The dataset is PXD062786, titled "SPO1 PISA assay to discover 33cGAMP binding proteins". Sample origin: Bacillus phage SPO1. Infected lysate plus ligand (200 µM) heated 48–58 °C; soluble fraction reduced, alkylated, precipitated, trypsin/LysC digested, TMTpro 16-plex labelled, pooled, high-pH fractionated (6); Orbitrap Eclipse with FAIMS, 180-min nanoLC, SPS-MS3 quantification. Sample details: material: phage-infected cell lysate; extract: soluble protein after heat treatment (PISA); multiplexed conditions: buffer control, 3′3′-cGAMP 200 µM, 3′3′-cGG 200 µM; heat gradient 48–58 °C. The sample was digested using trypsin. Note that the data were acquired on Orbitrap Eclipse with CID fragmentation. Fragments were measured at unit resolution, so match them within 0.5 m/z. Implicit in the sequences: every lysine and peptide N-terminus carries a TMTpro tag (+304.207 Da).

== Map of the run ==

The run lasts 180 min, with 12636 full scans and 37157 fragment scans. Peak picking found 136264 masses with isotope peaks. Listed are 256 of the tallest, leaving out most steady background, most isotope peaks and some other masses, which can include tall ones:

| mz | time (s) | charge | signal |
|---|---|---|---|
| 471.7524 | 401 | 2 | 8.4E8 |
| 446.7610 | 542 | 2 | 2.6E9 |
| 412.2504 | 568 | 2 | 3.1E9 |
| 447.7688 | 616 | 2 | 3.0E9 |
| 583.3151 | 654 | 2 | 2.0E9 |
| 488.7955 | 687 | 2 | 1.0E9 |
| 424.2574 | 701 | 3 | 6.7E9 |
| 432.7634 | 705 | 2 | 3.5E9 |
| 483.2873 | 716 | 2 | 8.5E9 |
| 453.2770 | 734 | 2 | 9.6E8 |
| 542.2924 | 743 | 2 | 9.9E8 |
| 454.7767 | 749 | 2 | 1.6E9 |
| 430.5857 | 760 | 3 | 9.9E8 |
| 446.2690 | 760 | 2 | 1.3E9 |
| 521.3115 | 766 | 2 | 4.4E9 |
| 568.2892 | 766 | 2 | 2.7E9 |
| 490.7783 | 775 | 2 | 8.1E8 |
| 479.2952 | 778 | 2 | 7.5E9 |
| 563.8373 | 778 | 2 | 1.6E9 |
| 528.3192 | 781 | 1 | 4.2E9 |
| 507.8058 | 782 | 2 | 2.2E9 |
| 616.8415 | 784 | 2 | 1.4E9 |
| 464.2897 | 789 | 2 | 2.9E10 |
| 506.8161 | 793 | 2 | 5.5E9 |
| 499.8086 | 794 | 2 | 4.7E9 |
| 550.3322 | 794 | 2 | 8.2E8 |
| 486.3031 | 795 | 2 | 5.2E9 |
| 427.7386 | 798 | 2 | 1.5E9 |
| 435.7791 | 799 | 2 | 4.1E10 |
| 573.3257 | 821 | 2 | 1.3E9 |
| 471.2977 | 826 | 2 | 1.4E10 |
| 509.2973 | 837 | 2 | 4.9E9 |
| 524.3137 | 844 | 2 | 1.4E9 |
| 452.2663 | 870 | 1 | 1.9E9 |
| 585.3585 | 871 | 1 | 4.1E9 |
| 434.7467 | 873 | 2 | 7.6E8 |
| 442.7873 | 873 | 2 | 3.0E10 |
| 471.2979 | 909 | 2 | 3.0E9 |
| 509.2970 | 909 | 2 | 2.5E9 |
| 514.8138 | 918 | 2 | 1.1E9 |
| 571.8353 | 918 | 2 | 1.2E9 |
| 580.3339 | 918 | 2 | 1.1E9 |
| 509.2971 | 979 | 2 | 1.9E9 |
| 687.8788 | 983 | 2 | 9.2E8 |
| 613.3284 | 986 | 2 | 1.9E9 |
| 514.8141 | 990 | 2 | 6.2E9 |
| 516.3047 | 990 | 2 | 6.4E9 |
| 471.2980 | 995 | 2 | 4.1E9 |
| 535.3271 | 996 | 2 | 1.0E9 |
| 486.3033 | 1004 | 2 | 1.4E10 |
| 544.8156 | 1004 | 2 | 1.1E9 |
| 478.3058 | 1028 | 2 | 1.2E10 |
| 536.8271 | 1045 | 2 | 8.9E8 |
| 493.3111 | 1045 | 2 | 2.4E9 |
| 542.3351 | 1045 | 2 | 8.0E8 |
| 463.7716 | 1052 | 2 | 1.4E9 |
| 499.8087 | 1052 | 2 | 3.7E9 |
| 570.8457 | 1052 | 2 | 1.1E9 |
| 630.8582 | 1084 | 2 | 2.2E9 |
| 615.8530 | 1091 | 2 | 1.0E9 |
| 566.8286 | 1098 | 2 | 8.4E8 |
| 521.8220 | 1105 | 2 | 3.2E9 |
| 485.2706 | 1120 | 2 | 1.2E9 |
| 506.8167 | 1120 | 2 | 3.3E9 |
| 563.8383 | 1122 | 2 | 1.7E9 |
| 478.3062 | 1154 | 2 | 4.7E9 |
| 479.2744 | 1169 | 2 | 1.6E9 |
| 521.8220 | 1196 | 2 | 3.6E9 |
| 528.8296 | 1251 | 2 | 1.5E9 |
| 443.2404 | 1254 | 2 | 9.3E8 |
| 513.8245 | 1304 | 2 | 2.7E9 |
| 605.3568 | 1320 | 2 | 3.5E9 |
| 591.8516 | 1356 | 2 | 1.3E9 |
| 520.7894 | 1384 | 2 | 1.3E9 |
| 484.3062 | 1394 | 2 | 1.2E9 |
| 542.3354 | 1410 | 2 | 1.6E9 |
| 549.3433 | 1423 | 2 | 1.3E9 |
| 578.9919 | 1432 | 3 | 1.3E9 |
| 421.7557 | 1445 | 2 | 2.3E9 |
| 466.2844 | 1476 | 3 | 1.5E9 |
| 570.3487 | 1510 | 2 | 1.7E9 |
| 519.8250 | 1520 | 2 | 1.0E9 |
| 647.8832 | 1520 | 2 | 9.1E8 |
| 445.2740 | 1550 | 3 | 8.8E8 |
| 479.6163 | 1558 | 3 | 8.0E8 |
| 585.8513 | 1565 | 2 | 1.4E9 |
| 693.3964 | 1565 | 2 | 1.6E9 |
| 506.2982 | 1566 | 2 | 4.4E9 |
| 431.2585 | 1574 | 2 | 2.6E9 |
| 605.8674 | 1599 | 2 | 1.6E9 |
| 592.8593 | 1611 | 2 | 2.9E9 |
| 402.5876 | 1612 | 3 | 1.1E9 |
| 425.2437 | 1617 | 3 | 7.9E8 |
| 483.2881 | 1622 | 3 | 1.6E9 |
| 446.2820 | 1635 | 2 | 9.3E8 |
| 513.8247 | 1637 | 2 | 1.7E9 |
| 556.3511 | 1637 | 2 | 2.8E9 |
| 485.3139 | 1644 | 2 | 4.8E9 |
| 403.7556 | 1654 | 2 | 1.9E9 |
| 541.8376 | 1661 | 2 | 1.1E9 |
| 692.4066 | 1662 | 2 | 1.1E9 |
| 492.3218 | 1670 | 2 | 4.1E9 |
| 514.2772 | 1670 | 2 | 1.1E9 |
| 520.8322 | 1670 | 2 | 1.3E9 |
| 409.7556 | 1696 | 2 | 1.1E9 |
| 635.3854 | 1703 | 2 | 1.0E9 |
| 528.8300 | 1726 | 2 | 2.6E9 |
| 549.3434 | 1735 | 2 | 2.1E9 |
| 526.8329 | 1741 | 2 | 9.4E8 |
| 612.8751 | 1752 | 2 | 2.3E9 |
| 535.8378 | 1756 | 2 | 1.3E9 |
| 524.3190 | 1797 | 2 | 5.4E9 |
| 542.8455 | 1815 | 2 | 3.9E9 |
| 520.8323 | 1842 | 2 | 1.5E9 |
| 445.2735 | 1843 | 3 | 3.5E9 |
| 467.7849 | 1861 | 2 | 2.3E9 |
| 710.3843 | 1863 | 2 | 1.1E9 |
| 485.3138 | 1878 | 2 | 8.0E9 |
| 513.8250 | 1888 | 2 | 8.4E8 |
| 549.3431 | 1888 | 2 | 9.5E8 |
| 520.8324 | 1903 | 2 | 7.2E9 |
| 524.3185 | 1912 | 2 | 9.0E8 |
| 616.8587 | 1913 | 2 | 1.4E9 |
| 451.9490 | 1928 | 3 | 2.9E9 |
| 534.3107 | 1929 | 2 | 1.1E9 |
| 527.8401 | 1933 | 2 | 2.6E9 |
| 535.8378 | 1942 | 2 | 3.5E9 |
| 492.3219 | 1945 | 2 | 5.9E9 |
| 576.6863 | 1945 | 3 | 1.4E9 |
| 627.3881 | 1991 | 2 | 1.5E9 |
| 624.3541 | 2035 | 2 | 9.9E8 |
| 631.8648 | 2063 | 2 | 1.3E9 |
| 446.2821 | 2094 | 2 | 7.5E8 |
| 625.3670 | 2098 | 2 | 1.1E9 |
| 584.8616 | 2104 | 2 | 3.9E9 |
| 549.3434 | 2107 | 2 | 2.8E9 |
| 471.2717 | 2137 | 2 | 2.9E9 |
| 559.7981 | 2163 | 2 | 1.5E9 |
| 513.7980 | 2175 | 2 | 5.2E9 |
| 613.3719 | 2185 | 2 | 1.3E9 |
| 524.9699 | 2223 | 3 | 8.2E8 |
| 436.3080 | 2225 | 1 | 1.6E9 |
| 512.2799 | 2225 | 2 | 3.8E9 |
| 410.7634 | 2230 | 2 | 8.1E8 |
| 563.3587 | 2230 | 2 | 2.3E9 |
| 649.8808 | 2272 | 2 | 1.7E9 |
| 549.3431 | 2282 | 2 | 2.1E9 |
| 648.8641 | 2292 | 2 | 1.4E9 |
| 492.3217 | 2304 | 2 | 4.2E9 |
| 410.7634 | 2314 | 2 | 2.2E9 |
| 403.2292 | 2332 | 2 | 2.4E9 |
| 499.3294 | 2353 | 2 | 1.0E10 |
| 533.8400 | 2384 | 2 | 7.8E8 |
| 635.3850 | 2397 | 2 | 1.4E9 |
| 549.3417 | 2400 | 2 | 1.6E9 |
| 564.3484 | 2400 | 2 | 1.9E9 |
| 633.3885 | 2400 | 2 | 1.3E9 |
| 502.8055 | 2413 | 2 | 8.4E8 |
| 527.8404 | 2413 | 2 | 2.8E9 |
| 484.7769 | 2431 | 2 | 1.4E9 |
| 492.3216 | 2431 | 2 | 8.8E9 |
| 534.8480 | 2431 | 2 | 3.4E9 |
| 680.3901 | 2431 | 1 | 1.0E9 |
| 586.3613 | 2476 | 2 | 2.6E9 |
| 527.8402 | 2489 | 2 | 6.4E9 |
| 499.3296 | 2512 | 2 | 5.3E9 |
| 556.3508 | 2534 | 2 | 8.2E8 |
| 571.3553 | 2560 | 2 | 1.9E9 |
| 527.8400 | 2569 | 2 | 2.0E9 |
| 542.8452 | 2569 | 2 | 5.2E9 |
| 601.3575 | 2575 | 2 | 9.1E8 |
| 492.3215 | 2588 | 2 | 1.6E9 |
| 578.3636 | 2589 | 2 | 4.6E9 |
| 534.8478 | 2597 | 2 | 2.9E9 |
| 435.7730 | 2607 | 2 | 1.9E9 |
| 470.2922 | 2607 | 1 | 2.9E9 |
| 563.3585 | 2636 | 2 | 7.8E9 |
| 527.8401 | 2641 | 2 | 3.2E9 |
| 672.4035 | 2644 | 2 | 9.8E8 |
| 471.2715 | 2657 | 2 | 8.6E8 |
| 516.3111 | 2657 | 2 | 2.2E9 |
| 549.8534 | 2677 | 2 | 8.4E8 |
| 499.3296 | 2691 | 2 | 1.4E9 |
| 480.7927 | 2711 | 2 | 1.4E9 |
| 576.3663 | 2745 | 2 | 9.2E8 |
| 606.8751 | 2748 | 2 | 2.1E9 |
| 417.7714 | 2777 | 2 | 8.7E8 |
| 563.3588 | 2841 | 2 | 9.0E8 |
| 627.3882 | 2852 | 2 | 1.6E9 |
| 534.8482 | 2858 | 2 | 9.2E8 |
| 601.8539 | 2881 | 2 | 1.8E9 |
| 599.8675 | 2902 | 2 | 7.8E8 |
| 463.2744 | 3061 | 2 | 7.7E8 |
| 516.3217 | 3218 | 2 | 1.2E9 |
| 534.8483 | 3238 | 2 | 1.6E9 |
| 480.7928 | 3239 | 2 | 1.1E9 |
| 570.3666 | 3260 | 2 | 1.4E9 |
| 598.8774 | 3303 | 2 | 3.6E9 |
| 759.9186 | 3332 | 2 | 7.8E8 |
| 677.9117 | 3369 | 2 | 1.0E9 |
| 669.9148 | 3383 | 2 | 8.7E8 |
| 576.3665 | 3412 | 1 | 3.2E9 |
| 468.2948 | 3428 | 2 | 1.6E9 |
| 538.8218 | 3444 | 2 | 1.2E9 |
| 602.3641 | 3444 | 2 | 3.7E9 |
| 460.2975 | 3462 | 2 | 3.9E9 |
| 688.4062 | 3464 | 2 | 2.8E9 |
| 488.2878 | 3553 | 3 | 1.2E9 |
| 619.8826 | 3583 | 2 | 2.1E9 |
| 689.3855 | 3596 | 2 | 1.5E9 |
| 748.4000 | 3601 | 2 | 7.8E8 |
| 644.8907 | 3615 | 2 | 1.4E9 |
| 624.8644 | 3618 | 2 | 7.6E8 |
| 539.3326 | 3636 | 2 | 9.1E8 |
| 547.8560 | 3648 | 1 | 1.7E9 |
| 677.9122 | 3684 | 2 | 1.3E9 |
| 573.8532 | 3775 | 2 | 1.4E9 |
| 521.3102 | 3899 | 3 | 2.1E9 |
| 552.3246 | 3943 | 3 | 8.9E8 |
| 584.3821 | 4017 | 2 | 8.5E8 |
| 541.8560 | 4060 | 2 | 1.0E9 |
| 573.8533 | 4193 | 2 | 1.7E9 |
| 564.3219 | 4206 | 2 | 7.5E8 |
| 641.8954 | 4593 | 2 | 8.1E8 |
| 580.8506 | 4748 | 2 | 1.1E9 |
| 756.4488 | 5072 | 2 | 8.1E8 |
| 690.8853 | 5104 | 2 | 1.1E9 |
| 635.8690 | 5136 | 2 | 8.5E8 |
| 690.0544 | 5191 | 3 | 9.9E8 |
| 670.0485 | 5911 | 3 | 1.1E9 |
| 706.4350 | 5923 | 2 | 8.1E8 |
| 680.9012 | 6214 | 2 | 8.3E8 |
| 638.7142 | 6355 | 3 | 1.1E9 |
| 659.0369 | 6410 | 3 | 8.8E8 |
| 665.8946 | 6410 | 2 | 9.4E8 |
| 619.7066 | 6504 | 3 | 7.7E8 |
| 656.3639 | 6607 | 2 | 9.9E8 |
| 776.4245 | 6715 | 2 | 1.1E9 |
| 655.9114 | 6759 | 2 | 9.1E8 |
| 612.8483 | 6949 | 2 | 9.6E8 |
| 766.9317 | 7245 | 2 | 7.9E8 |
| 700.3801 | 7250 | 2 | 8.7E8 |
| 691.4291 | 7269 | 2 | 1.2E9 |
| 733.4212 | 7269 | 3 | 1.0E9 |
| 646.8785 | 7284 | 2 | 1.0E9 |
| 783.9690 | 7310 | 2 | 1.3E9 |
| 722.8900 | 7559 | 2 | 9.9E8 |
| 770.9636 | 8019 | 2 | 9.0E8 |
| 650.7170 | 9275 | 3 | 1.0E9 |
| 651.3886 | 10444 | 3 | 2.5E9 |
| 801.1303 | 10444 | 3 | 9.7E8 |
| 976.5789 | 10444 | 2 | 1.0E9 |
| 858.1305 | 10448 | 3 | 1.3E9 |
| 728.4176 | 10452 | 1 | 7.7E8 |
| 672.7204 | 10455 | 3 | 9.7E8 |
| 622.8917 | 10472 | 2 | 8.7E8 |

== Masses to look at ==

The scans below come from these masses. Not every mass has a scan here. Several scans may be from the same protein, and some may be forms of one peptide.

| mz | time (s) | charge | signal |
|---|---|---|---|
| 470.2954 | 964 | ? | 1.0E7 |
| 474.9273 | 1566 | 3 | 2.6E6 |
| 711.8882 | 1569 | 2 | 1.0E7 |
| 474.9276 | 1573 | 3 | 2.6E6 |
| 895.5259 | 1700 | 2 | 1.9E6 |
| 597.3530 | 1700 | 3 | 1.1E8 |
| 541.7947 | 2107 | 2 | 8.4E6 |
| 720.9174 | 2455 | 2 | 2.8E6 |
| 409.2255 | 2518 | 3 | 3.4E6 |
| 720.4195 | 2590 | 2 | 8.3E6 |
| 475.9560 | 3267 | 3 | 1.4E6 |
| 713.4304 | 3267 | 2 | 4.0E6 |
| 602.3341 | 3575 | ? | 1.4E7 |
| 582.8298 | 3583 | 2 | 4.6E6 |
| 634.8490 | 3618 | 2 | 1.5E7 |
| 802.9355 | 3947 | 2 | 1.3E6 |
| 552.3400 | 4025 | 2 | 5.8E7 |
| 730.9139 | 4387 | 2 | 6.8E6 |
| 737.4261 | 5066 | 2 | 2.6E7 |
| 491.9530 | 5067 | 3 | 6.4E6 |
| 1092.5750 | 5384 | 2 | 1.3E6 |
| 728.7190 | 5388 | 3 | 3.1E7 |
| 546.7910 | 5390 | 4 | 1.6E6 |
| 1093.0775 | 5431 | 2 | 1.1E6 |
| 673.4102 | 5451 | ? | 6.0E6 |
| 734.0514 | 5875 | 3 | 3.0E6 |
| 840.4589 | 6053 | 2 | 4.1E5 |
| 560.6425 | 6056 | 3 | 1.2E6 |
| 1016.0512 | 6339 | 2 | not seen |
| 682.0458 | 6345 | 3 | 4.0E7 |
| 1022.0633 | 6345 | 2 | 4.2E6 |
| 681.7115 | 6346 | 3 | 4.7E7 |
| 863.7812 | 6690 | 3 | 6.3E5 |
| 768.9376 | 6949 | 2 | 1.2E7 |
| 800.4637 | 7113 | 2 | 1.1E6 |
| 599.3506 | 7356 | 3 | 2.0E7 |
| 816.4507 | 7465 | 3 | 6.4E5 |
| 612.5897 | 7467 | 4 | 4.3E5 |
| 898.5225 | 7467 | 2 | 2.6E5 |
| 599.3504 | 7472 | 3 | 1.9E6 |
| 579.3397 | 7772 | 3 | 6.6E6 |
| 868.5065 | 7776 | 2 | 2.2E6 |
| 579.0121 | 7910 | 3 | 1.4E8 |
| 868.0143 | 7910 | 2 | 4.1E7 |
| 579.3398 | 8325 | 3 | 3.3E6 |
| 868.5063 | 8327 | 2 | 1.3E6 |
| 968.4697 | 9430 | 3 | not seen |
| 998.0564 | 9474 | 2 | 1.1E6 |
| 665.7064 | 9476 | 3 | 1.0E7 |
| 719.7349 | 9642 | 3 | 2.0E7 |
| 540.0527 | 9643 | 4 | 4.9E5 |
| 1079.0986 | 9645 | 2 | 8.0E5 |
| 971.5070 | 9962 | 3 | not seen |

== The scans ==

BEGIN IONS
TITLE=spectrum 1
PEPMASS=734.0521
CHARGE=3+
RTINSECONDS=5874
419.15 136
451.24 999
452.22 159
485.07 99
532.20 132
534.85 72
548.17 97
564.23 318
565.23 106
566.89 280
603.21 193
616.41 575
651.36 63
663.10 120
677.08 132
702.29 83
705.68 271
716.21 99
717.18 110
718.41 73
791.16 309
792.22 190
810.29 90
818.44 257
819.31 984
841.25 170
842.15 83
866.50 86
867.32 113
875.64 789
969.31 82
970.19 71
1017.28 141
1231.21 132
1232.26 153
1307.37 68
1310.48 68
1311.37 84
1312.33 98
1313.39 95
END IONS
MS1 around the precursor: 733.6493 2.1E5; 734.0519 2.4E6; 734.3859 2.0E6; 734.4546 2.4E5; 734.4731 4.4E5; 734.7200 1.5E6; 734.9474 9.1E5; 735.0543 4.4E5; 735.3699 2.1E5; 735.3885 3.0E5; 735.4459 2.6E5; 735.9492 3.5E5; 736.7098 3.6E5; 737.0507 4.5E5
Candidate peptides:
1. ADVSNPEDVQNM[Dioxidation]IK - high
Marked peaks: 451.24: y1, 452.22: y1 iso1, 485.07: y5++, 534.85: y6++, 564.23: y2, 565.23: y2 iso1, 566.89: b8++, 616.41: b9++, 677.08: b4, 705.68: y9++, 791.16: b5, 792.22: b5 iso1, 819.31: b12++, 841.25: y4, 842.15: y4 iso1, 866.50: b13-H2O++, 875.64: b13++, 969.31: y5, 1017.28: b7, 1231.21: b9, 1312.33: y8, 1313.39: y8 iso1

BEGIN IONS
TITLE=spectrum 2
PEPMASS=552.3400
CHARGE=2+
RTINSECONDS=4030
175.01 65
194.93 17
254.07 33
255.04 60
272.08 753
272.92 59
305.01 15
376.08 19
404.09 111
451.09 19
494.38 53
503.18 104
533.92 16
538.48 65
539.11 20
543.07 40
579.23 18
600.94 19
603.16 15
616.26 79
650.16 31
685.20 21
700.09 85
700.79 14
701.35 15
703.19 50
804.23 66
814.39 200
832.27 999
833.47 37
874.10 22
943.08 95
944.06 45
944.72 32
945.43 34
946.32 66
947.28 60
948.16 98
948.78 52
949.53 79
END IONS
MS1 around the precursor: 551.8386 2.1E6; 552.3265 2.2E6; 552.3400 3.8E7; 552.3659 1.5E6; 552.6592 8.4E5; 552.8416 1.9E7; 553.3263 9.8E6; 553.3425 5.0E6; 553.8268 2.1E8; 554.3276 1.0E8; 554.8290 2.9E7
Candidate peptides:
1. VVLSEPR - very high
Marked peaks: 175.01: y1, 254.07: y2-H2O, 255.04: y2-NH3, 272.08: y2, 404.09: b1, 503.18: b2, 616.26: b3, 685.20: b4-H2O, 700.09: y6, 703.19: b4, 814.39: b5-H2O, 832.27: b5, 833.47: b5 iso1

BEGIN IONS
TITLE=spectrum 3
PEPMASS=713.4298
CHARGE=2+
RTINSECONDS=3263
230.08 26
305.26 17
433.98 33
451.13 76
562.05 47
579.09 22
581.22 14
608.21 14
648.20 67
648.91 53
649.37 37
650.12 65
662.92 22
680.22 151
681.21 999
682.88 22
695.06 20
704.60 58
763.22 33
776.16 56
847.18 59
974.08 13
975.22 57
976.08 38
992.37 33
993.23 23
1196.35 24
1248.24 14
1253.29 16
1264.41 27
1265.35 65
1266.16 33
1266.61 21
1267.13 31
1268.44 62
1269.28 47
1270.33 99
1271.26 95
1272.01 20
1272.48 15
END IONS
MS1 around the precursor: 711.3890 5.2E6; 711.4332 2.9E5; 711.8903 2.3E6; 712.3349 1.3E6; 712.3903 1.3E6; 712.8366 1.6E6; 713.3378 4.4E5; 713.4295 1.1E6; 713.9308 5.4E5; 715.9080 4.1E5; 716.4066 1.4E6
Candidate peptides:
1. EQTLAQK - very high
Marked peaks: 433.98: b1, 451.13: y1, 579.09: y2, 650.12: y3, 763.22: y4, 776.16: b4, 847.18: b5, 975.22: b6, 976.08: b6 iso1, 992.37: y6, 993.23: y6 iso1

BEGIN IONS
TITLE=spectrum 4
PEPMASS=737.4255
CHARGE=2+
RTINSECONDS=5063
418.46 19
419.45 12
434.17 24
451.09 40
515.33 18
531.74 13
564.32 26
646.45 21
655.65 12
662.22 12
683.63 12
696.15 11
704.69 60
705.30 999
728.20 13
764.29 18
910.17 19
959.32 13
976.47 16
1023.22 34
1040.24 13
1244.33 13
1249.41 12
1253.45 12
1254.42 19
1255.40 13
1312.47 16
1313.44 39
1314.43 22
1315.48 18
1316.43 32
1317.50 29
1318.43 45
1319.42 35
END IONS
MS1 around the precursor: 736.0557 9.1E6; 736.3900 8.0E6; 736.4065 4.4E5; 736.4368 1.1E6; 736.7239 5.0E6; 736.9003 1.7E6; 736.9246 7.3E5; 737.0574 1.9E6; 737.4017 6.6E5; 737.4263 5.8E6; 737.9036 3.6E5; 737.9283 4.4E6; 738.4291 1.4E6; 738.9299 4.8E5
Candidate peptides:
1. EM[Oxidation]ESLLK - high
Marked peaks: 451.09: y1, 564.32: y2, 1023.22: b6

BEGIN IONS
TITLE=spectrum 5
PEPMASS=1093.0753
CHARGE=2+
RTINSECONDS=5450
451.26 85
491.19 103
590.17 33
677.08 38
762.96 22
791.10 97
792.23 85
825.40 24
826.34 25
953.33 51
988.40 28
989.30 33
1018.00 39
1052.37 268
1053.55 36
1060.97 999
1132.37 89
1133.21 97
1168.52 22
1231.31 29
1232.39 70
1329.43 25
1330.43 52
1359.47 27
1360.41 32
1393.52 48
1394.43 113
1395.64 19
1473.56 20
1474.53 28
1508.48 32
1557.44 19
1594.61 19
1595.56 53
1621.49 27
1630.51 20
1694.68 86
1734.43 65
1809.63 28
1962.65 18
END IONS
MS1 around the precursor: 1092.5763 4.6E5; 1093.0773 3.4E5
Candidate peptides:
1. ADVSNPEDVQNM[Oxidation]IK isolated at M+1 - moderate
2. ADVSN[Deamidated]PEDVQNM[Oxidation]IK - very low
3. ADVSNPEDVQN[Deamidated]M[Oxidation]IK - very low
The 1 Da shift has two readings: isotope or deamidation.
Marked peaks (first sequence): 451.26: y1, 491.19: b2, 590.17: b3, 677.08: b4, 791.10: b5, 825.40: y4, 953.33: y5, 989.30: a7, 1052.37: y6, 1053.55: y6 iso1, 1132.37: b8, 1231.31: b9, 1359.47: b10, 1393.52: y9, 1473.56: b11, 1594.61: y11

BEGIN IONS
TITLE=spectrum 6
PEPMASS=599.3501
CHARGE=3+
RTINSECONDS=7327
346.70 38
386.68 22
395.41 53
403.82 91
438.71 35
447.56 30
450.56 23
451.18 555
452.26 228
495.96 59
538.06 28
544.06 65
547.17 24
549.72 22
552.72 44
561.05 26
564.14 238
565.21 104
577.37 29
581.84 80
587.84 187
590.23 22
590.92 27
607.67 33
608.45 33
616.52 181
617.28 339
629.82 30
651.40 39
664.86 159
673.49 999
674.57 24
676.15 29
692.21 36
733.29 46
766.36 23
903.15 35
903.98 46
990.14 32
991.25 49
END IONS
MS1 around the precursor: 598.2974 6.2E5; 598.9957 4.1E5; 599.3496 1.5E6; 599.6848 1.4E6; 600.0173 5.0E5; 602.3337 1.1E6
Candidate peptides:
1. ELENLSNQLK - very high
Marked peaks: 403.82: y4++, 451.18: y1, 564.14: y2, 565.21: y2 iso1, 617.28: b8++, 673.49: b9++, 676.15: b3, 692.21: y3

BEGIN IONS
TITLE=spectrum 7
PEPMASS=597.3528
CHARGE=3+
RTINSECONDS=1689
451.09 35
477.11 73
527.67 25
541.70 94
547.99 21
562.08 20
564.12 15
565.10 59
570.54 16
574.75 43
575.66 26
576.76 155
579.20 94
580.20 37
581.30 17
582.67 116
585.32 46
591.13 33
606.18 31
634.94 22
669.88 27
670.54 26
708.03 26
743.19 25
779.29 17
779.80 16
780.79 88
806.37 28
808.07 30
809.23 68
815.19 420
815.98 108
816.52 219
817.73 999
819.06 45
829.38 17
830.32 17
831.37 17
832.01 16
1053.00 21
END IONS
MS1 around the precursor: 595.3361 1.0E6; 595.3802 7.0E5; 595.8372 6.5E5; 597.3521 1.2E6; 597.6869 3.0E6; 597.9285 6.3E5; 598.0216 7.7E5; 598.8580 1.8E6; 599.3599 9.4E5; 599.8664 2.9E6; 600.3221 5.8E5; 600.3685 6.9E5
Candidate peptides:
1. KSEEEGAK - high
Marked peaks: 451.09: y1, 477.11: b3++, 541.70: b4++, 562.08: y3-NH3, 579.20: y3, 580.20: y3 iso1, 606.18: b5++, 634.94: b6++, 806.37: b2-H2O

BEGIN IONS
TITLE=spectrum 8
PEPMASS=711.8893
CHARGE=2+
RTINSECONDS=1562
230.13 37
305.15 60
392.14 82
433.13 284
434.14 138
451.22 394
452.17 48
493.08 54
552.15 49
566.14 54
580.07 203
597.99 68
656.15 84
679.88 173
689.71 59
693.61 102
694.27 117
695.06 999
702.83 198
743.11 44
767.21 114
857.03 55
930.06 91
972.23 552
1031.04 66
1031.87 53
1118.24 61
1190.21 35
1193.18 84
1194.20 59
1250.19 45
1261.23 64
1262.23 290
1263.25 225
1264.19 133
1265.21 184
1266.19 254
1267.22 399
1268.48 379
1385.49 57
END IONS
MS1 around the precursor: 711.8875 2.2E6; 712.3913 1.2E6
Candidate peptides:
1. STYSNDK - very high
Marked peaks: 392.14: b1, 433.13: y1-H2O, 451.22: y1, 452.17: y1 iso1, 493.08: b2, 566.14: y2, 656.15: b3, 702.83: prec-H2O++, 743.11: b4, 767.21: y4, 857.03: b5, 930.06: y5, 972.23: b6

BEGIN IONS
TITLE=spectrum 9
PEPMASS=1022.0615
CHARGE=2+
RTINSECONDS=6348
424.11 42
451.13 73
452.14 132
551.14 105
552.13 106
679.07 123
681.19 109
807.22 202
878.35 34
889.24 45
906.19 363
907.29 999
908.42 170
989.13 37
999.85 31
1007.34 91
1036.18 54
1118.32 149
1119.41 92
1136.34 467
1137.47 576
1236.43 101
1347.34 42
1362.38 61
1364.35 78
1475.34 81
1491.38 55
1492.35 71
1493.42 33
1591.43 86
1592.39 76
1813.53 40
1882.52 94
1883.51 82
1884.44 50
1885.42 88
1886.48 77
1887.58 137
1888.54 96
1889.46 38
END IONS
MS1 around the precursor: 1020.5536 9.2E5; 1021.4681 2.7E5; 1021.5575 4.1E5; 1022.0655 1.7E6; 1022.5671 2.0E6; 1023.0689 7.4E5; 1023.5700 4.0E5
Candidate peptides:
1. FVQQVTEPEETK - very high
Marked peaks: 424.11: a1, 451.13: y1, 452.14: b1, 551.14: b2, 552.13: y2, 679.07: b3, 681.19: y3, 807.22: b4, 878.35: a5, 906.19: b5, 907.29: y5, 908.42: y5 iso1, 1007.34: b6, 1036.18: y6, 1118.32: b7-H2O, 1136.34: b7, 1137.47: y7, 1236.43: y8, 1347.34: y9-NH3, 1362.38: b9, 1364.35: y9, 1491.38: b10, 1492.35: y10, 1493.42: y10 iso1, 1591.43: y11

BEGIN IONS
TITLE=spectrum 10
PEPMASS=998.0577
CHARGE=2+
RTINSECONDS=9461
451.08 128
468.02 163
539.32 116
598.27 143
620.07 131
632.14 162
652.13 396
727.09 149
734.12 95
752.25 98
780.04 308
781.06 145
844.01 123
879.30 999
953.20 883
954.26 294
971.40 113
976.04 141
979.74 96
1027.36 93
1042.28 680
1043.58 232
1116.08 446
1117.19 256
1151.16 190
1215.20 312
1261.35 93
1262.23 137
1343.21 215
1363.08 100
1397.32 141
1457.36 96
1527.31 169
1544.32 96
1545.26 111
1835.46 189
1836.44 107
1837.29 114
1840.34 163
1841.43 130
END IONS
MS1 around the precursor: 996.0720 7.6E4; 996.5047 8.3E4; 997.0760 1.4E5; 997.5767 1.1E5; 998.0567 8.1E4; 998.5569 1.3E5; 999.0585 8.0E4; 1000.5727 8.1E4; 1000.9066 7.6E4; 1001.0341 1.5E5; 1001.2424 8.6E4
Candidate peptides:
1. YALQVYPEEFK - very high
Marked peaks: 451.08: y1, 468.02: b1, 598.27: y2, 652.13: b3, 727.09: y3, 752.25: a4, 780.04: b4, 781.06: b4 iso1, 879.30: b5, 953.20: y5, 954.26: y5 iso1, 1042.28: b6, 1215.20: y7, 1397.32: b9, 1544.32: b10, 1545.26: b10 iso1

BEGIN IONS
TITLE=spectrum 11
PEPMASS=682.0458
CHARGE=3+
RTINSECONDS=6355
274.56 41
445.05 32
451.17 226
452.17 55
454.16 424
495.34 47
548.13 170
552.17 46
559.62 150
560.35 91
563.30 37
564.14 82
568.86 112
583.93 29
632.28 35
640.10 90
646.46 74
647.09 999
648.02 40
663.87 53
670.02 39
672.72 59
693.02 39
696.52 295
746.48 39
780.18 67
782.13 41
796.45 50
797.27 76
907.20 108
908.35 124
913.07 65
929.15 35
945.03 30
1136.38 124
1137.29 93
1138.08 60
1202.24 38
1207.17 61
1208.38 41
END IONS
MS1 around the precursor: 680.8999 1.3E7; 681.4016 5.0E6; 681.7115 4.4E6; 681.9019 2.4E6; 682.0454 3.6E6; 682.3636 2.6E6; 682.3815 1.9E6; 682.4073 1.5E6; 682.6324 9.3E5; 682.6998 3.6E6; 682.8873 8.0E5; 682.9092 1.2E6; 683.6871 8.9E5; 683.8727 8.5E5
Candidate peptides:
1. FVQQVTEPEETK isolated at M+1 - very high
Marked peaks: 451.17: y1, 454.16: y5++, 495.34: b6-H2O++, 552.17: y2, 559.62: b7-H2O++, 568.86: b7++, 672.72: b9-H2O++, 796.45: y11++, 907.20: y5, 1136.38: b7

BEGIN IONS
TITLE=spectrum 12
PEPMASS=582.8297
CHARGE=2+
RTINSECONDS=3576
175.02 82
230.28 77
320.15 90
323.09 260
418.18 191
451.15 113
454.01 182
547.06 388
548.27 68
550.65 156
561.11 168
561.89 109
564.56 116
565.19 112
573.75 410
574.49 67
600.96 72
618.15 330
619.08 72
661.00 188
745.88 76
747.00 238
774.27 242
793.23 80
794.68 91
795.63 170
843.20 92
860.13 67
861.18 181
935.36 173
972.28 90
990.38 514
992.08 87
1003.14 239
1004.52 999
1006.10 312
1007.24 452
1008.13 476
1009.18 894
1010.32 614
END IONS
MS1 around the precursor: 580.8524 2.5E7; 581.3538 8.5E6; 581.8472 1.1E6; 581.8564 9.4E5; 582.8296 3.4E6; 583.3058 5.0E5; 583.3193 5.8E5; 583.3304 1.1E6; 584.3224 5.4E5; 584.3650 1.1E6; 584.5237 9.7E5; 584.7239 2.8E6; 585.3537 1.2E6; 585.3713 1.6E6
Candidate peptides:
1. LENLSER - very high
Marked peaks: 175.02: y1, 418.18: b1, 547.06: b2, 573.75: prec-H2O++, 574.49: prec-NH3++, 600.96: y5-NH3, 618.15: y5, 619.08: y5 iso1, 661.00: b3, 747.00: y6, 774.27: b4, 843.20: b5-H2O, 861.18: b5, 972.28: b6-H2O, 990.38: b6

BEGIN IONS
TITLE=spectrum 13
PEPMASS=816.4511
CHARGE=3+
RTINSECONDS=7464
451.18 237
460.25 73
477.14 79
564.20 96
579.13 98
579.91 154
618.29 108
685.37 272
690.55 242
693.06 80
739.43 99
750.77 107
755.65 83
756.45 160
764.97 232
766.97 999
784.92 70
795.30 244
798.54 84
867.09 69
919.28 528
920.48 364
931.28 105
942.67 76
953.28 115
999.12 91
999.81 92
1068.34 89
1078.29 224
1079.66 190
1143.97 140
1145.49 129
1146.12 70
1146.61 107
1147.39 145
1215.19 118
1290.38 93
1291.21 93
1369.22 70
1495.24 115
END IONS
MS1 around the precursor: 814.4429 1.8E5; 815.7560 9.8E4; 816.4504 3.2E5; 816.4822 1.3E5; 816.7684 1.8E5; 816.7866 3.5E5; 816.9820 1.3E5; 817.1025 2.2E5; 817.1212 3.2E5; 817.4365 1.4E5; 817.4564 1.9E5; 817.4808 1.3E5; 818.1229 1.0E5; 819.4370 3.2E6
Candidate peptides:
1. TVIAGNAFPDTHPEIEK - very high
Marked peaks: 451.18: y1, 460.25: y5++, 477.14: a2, 579.13: y7++ or b9-H2O++, 618.29: b3, 685.37: y9++, 693.06: y3, 755.65: b12-H2O++, 764.97: b12++, 919.28: y5, 931.28: b7, 999.12: b16++, 1078.29: b8, 1290.38: b10, 1291.21: b10 iso1

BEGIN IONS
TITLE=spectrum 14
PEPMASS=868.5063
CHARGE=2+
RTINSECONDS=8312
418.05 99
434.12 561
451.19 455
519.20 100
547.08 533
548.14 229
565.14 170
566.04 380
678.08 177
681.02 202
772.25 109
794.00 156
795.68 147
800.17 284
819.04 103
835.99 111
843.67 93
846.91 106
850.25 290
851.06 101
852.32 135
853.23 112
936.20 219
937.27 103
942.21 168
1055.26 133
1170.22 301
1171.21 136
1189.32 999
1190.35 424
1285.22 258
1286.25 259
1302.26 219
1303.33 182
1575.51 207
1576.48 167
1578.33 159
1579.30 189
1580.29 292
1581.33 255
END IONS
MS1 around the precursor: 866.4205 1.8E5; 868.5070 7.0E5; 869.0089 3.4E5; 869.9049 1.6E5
Candidate peptides:
1. ELPGVAALN[Deamidated]DK - very high
Marked peaks: 434.12: b1, 451.19: y1, 547.08: b2, 548.14: b2 iso1, 566.04: y2, 681.02: y3, 794.00: y4, 800.17: b5, 936.20: y6, 937.27: y6 iso1, 942.21: b7, 1055.26: b8, 1170.22: b9, 1171.21: b9 iso1, 1189.32: y9, 1190.35: y9 iso1

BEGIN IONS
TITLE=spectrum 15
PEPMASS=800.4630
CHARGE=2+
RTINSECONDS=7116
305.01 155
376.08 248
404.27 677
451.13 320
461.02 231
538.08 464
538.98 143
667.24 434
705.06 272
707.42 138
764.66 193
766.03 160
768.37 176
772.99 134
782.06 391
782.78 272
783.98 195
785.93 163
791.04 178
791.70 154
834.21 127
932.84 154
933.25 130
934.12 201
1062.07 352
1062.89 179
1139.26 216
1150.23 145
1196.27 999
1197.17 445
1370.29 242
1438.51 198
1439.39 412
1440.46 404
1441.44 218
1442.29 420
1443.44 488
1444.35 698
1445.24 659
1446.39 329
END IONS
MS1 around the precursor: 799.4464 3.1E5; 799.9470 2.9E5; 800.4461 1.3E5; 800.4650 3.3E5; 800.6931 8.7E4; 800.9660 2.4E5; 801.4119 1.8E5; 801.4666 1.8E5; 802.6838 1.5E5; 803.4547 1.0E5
Candidate peptides:
1. VGPFEVESK - very high
Marked peaks: 376.08: a1, 404.27: b1, 451.13: y1, 461.02: b2, 538.08: y2, 538.98: y2 iso1, 667.24: y3, 705.06: b4, 766.03: y4, 791.04: prec-H2O++, 834.21: b5, 933.25: b6, 1139.26: y7, 1196.27: y8, 1197.17: y8 iso1

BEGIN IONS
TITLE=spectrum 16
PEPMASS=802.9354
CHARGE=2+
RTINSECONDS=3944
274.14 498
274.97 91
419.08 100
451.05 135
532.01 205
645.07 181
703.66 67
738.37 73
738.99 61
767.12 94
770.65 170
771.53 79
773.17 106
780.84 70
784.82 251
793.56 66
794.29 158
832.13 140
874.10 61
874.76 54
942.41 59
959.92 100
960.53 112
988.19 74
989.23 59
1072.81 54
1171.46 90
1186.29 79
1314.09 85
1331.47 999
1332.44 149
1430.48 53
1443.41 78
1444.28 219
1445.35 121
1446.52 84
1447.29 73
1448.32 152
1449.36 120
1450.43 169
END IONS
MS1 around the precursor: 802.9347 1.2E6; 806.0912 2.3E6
Candidate peptides:
1. NLLQTNGNGDVR - very high
Marked peaks: 274.14: y2, 419.08: b1, 532.01: b2, 645.07: b3, 773.17: b4, 832.13: y8, 874.10: b5, 942.41: y9-H2O, 960.53: y9 or a6, 988.19: b6, 989.23: b6 iso1, 1186.29: y11, 1331.47: b10, 1332.44: b10 iso1, 1430.48: b11

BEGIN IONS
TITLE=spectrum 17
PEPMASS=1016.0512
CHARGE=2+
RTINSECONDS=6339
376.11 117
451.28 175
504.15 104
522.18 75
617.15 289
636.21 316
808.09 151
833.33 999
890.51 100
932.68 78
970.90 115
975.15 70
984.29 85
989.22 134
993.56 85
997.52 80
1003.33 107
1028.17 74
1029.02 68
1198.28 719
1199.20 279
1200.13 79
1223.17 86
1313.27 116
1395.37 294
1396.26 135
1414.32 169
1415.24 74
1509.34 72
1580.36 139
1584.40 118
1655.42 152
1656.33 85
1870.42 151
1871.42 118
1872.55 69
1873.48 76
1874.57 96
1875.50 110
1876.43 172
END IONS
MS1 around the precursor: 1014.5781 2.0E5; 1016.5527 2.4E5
Candidate peptides:
1. AAGITDGLGYGDNAK - very high
Marked peaks: 376.11: b1, 451.28: y1, 504.15: b3 or y2-H2O, 522.18: y2, 617.15: b4, 636.21: y3, 808.09: y5, 833.33: b6, 975.15: a8, 1003.33: b8, 1028.17: y7, 1198.28: y9, 1199.20: y9 iso1, 1223.17: b10, 1313.27: y10, 1395.37: b12, 1396.26: b12 iso1, 1414.32: y11, 1415.24: y11 iso1, 1509.34: b13, 1580.36: b14, 1584.40: y13, 1655.42: y14, 1656.33: y14 iso1

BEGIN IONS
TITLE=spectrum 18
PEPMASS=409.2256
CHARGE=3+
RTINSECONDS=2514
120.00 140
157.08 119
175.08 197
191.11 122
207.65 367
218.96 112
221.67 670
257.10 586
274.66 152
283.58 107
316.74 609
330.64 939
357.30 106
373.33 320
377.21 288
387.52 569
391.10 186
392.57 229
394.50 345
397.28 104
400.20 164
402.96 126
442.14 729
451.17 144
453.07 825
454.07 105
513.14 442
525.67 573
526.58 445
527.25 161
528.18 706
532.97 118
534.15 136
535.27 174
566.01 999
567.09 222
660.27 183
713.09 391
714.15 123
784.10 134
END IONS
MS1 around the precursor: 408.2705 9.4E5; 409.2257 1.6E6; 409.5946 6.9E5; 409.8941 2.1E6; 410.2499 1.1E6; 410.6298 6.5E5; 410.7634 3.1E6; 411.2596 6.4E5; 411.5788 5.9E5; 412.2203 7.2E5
Candidate peptides:
1. HAFIYDR - very high
Marked peaks: 120.00: immonium F, 157.08: y1-H2O, 175.08: y1, 221.67: b1++, 257.10: b2++, 274.66: y4-H2O++, 283.58: y4++, 330.64: b3++, 357.30: y5++, 387.52: b4++, 392.57: y6++, 442.14: b1, 453.07: y3, 454.07: y3 iso1, 513.14: b2, 660.27: b3, 713.09: y5, 714.15: y5 iso1

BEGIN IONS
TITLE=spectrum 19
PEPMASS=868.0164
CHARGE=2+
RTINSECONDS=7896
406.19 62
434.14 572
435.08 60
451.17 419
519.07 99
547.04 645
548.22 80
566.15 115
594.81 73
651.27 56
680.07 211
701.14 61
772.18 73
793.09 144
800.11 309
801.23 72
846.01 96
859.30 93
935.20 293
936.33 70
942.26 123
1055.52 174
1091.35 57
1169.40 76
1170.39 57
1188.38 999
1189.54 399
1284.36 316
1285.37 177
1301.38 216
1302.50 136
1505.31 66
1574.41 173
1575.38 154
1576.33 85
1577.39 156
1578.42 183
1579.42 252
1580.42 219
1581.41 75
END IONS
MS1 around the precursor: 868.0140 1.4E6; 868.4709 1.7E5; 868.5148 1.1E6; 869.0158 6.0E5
Against scan 14, the neutral mass is about 0.98 Da lighter. Shared peaks include scan 14's b1, b2, b5, b7, b8, y1 and y2.
Candidate peptides:
1. ELPGVAALNDK - very high
Marked peaks: 406.19: a1, 434.14: b1, 435.08: b1 iso1, 451.17: y1, 519.07: a2, 547.04: b2, 548.22: b2 iso1, 566.15: y2, 594.81: y9++, 651.27: y10++, 680.07: y3, 701.14: b4, 772.18: a5, 793.09: y4, 800.11: b5, 801.23: b5 iso1, 935.20: y6, 936.33: y6 iso1, 942.26: b7, 1055.52: b8, 1091.35: y8, 1169.40: b9, 1188.38: y9, 1189.54: y9 iso1, 1284.36: b10, 1285.37: b10 iso1, 1301.38: y10, 1302.50: y10 iso1

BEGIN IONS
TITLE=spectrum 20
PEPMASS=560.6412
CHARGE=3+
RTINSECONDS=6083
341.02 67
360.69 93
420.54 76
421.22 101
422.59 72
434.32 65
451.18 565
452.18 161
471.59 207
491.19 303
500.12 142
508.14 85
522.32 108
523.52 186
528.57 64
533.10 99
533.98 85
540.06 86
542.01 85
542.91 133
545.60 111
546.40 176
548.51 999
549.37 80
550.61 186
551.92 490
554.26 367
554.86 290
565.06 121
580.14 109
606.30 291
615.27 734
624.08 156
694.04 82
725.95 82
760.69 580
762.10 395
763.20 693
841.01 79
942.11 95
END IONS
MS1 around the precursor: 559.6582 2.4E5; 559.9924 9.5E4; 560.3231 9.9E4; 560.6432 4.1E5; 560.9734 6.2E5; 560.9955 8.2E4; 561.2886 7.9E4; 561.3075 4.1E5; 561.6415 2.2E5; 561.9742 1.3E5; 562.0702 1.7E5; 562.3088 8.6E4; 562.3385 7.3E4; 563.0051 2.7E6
Candidate peptides:
1. FLEM[Oxidation]TGETK - very high
Marked peaks: 341.02: y3++, 360.69: y4-H2O++, 420.54: y5++, 421.22: b4++, 451.18: y1, 471.59: b5++, 491.19: b6-H2O++, 500.12: b6++, 551.92: y2, 554.86: prec-H2O+++, 565.06: b2 or b7++, 615.27: b8++ or y8++, 694.04: b3

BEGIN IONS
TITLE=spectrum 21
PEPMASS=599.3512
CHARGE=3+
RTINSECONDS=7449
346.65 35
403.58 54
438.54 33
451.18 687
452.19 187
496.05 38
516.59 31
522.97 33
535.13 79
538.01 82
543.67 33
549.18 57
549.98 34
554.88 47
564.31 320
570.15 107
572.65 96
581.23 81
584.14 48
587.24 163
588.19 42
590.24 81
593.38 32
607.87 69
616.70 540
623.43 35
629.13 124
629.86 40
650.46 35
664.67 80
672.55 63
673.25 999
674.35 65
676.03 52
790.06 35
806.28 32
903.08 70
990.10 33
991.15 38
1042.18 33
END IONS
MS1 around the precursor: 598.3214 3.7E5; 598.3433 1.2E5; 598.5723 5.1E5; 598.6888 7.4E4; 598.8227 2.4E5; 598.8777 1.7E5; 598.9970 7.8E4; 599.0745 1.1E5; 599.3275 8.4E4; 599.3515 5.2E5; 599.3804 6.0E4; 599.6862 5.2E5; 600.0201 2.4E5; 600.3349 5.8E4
The same precursor as scan 6, but 2 min later. Recurring here: that scan's b9++, y1, y2 and y4++.
Candidate peptides:
1. ELENLSNQLK - very high
Marked peaks: 346.65: y3++, 403.58: y4++, 451.18: y1, 564.31: y2, 616.70: b8++, 673.25: b9++, 806.28: y4

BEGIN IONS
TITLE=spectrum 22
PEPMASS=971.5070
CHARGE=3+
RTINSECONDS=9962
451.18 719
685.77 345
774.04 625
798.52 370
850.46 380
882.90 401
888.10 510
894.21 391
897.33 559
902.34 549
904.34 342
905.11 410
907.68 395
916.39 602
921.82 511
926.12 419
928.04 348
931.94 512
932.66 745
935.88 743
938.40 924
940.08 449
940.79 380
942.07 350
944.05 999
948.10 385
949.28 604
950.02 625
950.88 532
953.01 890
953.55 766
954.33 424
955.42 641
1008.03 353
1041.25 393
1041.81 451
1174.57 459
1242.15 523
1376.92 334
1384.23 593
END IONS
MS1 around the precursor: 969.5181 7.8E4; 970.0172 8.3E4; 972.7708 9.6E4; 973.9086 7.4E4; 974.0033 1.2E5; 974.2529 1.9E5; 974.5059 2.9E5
Candidate peptides: no confident match

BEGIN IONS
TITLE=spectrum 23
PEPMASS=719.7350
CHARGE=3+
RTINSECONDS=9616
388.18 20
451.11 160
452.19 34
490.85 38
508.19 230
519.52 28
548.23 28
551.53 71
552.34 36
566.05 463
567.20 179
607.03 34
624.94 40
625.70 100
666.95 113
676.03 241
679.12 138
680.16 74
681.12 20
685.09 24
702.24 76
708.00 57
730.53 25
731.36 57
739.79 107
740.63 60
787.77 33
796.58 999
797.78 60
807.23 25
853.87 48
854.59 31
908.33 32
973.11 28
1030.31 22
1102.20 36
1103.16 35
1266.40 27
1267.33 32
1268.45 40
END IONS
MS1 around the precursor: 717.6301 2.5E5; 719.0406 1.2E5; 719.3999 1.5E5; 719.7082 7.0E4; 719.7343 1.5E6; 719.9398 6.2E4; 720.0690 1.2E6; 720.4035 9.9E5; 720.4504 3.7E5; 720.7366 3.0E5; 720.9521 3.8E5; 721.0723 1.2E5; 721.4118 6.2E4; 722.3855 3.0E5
Candidate peptides:
1. ETPVELEFTQIDK - very high
Marked peaks: 451.11: y1, 452.19: y1 iso1, 548.23: y2-H2O, 551.53: b7++, 566.05: y2, 567.20: y2 iso1, 625.70: b8++, 666.95: b9-H2O++, 676.03: b9++, 679.12: y3, 680.16: y3 iso1, 739.79: b10++, 796.58: b11++, 807.23: y4, 908.33: y5, 973.11: b6, 1102.20: b7

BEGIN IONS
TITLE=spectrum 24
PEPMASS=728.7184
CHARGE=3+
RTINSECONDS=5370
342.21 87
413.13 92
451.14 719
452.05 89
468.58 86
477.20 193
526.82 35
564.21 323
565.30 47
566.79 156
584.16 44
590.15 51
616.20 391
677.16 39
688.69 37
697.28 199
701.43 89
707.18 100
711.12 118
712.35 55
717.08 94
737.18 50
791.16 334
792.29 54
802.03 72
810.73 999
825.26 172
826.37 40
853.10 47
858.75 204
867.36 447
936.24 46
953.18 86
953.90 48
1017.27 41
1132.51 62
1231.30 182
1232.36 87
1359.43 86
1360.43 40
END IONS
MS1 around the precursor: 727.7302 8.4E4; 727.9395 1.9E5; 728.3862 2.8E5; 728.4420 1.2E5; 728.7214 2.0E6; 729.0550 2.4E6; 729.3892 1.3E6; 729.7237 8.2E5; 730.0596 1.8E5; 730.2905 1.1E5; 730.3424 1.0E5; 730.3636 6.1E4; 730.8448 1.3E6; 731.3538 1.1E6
Against scan 1, this peptide measures about 16.00 Da lighter. Recurring here: scan 1's b4, b5, b7, b8++, b9, b9++, y1 and y2. Shifted by that mass, divided by the ion's charge: that scan's b13++ to 867.36, y4 to 825.26, y5 to 953.18, y5++ to 477.20, y6++ to 526.82.
Candidate peptides:
1. ADVSNPEDVQNM[Oxidation]IK - very high
Marked peaks: 413.13: y4++, 451.14: y1, 452.05: y1 iso1, 477.20: y5++, 526.82: y6++, 564.21: y2, 565.30: y2 iso1, 566.79: b8++, 584.16: y7++, 590.15: b3, 616.20: b9++, 677.16: b4, 697.28: y9++, 711.12: y3, 737.18: b11++, 791.16: b5, 792.29: b5 iso1, 810.73: b12++, 825.26: y4, 826.37: y4 iso1, 858.75: b13-H2O++ or b13-NH3++, 867.36: b13++, 936.24: y5-NH3, 953.18: y5, 1017.27: b7, 1132.51: b8, 1231.30: b9, 1232.36: b9 iso1, 1359.43: b10, 1360.43: b10 iso1

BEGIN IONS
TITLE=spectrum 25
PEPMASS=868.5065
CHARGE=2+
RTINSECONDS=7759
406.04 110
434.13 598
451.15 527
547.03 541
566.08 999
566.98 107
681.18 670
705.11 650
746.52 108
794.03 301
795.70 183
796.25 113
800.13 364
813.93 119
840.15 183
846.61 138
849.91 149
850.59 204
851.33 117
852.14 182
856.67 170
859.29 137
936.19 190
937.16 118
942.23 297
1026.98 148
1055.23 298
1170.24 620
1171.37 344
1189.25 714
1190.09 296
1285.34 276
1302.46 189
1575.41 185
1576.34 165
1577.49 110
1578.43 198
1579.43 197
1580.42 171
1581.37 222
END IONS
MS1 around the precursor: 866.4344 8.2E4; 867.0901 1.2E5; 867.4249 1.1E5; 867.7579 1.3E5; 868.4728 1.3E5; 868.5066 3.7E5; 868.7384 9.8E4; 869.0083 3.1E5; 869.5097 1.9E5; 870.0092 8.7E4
Same precursor as scan 14, but 9 min earlier. Recurring here: scan 14's b8, b9, y1, y2, y3, y4, y6 and y9.
Candidate peptides:
1. ELPGVAALN[Deamidated]DK - very high
Marked peaks: 406.04: a1, 434.13: b1, 451.15: y1, 547.03: b2, 566.08: y2, 566.98: y2 iso1, 681.18: y3, 794.03: y4, 800.13: b5, 859.29: prec-H2O++, 936.19: y6, 937.16: y6 iso1, 942.23: b7, 1055.23: b8, 1170.24: b9, 1171.37: b9 iso1, 1189.25: y9, 1190.09: y9 iso1, 1285.34: b10, 1302.46: y10

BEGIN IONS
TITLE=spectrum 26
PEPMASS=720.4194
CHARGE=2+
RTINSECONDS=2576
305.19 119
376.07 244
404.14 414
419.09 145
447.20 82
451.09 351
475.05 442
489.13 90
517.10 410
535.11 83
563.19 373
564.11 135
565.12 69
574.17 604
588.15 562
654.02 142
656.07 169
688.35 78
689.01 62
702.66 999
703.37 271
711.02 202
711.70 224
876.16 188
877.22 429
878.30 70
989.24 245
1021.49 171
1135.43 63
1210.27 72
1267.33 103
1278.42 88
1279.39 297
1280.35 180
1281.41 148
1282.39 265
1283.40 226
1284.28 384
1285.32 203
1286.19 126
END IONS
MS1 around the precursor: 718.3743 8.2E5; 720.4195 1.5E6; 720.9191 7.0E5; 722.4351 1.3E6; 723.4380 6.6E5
Candidate peptides:
1. NGSPSEIK - high
Marked peaks: 419.09: b1, 451.09: y1, 535.11: a3, 563.19: b3, 711.02: prec-H2O++, 876.16: b6, 877.22: y5, 878.30: y5 iso1, 989.24: b7, 1021.49: y7

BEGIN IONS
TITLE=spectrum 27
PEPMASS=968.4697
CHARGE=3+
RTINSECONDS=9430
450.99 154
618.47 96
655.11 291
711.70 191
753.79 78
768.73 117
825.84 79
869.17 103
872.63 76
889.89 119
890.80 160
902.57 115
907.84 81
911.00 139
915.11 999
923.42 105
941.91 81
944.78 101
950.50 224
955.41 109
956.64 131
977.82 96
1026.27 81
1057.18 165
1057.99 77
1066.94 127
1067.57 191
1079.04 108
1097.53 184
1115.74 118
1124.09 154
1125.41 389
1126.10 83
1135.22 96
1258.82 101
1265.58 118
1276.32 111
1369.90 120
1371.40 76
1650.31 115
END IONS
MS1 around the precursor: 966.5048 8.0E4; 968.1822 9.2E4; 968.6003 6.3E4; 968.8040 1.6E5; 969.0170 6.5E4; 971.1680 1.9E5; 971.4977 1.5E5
Candidate peptides:
1. M[Oxidation]LASNPDLLM[Oxidation]LDEPTTAVDYDSR - low
Marked peaks: 618.47: y11-H2O++ or b3-H2O, 655.11: y5, 768.73: b11++, 825.84: b12++, 890.80: b13++, 1125.41: b18++

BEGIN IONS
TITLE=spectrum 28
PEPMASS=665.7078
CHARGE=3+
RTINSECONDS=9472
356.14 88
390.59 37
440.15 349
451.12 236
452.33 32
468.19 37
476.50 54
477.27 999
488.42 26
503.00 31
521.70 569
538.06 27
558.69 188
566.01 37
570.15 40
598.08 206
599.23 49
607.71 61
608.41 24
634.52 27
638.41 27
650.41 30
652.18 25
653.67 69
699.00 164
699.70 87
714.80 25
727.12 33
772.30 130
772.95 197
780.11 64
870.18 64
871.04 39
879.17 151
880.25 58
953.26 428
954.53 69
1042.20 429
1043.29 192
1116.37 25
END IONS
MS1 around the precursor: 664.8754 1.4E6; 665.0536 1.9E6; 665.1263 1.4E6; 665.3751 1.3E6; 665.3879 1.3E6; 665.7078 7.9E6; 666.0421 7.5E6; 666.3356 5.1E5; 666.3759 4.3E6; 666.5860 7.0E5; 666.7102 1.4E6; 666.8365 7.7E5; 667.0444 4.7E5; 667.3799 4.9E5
Same neutral mass as scan 10, in a different charge state and at about the same time. Recurring here: that scan's b3, b4, b5, b6, y1, y2, y3 and y5.
Candidate peptides:
1. YALQVYPEEFK - very high
Marked peaks: 440.15: b5++ or a1, 451.12: y1, 477.27: y5++, 521.70: b6++, 558.69: y6++, 570.15: b7++, 598.08: y2, 599.23: y2 iso1, 634.52: b8++, 652.18: b3, 699.00: b9++, 727.12: y3, 772.95: b10++, 780.11: b4, 879.17: b5, 880.25: b5 iso1, 953.26: y5, 1042.20: b6, 1043.29: b6 iso1, 1116.37: y6

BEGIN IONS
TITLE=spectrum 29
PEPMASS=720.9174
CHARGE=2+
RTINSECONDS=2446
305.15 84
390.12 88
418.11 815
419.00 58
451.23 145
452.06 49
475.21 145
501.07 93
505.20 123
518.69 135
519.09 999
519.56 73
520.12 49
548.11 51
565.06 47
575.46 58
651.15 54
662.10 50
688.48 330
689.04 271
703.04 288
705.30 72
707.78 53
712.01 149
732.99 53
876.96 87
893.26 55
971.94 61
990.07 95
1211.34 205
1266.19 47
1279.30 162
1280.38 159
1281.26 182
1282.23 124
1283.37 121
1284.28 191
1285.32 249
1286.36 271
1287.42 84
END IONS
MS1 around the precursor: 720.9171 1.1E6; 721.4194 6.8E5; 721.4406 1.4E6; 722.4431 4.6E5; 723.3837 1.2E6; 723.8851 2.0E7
Candidate peptides:
1. GGENAGSLK - high
Marked peaks: 390.12: y5++, 451.23: y1, 452.06: y1 iso1, 548.11: b3, 651.15: y3, 662.10: b4, 732.99: b5, 876.96: b7, 893.26: y6, 990.07: b8

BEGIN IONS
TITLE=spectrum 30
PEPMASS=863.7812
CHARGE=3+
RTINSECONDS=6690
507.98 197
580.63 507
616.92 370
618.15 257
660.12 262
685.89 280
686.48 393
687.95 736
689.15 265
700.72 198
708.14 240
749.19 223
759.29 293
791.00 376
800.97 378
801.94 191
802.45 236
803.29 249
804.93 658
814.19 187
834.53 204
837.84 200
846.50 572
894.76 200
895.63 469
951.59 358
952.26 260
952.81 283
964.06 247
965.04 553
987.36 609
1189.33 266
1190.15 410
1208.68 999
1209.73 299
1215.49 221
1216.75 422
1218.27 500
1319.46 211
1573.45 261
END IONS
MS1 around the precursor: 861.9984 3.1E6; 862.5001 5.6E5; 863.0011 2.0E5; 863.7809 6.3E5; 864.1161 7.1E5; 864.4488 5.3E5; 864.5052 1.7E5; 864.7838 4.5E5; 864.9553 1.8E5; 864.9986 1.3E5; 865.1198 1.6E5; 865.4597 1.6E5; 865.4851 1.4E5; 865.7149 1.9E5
Candidate peptides:
1. AGLNVGTNQLESHYLAGGNVDR - high
Marked peaks: 616.92: y6, 660.12: b4, 687.95: y7, 689.15: y7 iso1, 759.29: b5, 800.97: y8, 801.94: y8 iso1, 894.76: b14++, 951.59: b15++, 964.06: y9, 965.04: y18++, 987.36: b16++

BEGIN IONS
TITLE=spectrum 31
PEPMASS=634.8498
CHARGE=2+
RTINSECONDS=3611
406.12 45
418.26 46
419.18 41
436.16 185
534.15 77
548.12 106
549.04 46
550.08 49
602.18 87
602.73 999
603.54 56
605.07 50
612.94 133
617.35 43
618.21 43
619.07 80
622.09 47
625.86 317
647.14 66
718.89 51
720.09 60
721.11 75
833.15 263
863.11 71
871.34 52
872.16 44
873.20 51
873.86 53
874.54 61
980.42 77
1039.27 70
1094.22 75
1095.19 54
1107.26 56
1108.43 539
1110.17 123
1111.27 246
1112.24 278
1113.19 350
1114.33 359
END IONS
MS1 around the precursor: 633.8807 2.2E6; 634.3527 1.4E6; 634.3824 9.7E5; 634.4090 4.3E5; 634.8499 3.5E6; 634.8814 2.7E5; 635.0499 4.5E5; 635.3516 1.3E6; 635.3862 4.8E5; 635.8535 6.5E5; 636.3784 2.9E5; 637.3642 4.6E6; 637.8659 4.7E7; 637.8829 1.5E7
Candidate peptides:
1. TQLGEFNR - very high
Marked peaks: 406.12: b1, 436.16: y3, 534.15: b2, 548.12: y4-NH3, 549.04: y4-NH3 iso1, 605.07: y5-NH3, 619.07: a3, 622.09: y5, 625.86: prec-H2O++, 647.14: b3, 833.15: b5, 863.11: y7, 980.42: b6, 1094.22: b7, 1095.19: b7 iso1

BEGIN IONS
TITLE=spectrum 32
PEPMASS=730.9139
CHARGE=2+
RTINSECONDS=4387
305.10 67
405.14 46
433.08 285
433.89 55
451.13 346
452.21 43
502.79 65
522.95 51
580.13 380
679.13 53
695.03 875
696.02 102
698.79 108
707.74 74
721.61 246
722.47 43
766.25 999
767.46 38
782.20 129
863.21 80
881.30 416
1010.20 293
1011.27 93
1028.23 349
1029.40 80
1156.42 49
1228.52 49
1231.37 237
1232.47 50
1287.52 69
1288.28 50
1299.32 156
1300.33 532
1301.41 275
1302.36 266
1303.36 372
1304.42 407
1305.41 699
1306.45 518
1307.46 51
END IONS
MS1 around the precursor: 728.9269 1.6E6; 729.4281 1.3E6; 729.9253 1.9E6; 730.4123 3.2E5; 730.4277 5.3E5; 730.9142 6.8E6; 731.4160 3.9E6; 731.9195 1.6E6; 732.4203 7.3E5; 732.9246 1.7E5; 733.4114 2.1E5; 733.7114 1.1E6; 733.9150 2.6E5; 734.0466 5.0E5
Candidate peptides:
1. QFDSVEK - very high
Marked peaks: 405.14: a1, 433.08: b1, 433.89: b1 iso1, 451.13: y1, 452.21: y1 iso1, 580.13: y2 or b2, 679.13: y3, 695.03: b3, 696.02: b3 iso1, 721.61: prec-H2O++, 766.25: y4, 782.20: b4, 881.30: y5, 1010.20: b6, 1011.27: b6 iso1, 1028.23: y6, 1029.40: y6 iso1

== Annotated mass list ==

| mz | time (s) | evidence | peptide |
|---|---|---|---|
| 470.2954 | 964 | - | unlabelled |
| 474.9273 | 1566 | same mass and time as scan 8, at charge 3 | STYSNDK |
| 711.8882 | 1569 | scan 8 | STYSNDK |
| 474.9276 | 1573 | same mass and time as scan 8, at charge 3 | STYSNDK |
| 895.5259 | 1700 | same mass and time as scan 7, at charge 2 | KSEEEGAK |
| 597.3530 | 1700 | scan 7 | KSEEEGAK |
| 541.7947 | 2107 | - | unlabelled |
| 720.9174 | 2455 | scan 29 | GGENAGSLK |
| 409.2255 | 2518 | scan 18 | HAFIYDR |
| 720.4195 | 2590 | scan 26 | NGSPSEIK |
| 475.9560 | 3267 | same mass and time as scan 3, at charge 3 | EQTLAQK |
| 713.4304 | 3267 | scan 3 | EQTLAQK |
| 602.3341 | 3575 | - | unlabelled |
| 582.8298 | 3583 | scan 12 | LENLSER |
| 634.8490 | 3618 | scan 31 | TQLGEFNR |
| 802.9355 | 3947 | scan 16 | NLLQTNGNGDVR |
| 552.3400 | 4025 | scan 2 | VVLSEPR |
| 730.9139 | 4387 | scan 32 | QFDSVEK |
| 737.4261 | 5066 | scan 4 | EM[Oxidation]ESLLK |
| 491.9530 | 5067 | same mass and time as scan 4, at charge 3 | EM[Oxidation]ESLLK |
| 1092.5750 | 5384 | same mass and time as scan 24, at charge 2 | ADVSNPEDVQNM[Oxidation]IK |
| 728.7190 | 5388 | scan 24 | ADVSNPEDVQNM[Oxidation]IK |
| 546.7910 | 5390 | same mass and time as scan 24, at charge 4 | ADVSNPEDVQNM[Oxidation]IK |
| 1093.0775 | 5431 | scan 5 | ADVSNPEDVQNM[Oxidation]IK isolated at M+1 (uncertain) |
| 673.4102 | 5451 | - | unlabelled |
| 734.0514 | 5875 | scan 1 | ADVSNPEDVQNM[Dioxidation]IK |
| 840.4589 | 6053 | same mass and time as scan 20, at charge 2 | FLEM[Oxidation]TGETK |
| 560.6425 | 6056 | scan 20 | FLEM[Oxidation]TGETK |
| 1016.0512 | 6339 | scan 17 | AAGITDGLGYGDNAK |
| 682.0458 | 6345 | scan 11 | FVQQVTEPEETK isolated at M+1 |
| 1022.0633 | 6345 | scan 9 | FVQQVTEPEETK |
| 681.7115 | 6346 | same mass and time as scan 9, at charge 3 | FVQQVTEPEETK |
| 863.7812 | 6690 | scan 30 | AGLNVGTNQLESHYLAGGNVDR |
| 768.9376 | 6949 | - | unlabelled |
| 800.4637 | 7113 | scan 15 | VGPFEVESK |
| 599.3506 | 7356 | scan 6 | ELENLSNQLK |
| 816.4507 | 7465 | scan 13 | TVIAGNAFPDTHPEIEK |
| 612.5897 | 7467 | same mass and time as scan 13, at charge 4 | TVIAGNAFPDTHPEIEK |
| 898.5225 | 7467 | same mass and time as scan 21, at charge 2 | ELENLSNQLK |
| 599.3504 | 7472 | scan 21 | ELENLSNQLK |
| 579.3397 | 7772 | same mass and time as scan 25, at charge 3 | ELPGVAALN[Deamidated]DK |
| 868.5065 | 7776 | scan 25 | ELPGVAALN[Deamidated]DK |
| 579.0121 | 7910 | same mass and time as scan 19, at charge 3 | ELPGVAALNDK |
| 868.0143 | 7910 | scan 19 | ELPGVAALNDK |
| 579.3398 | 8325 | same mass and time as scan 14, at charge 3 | ELPGVAALN[Deamidated]DK |
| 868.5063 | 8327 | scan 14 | ELPGVAALN[Deamidated]DK |
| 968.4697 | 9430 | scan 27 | M[Oxidation]LASNPDLLM[Oxidation]LDEPTTAVDYDSR (uncertain) |
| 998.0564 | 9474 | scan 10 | YALQVYPEEFK |
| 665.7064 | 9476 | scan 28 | YALQVYPEEFK |
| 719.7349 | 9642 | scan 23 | ETPVELEFTQIDK |
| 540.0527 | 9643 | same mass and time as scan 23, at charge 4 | ETPVELEFTQIDK |
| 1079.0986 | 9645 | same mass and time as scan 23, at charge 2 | ETPVELEFTQIDK |
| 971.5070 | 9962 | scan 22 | unlabelled |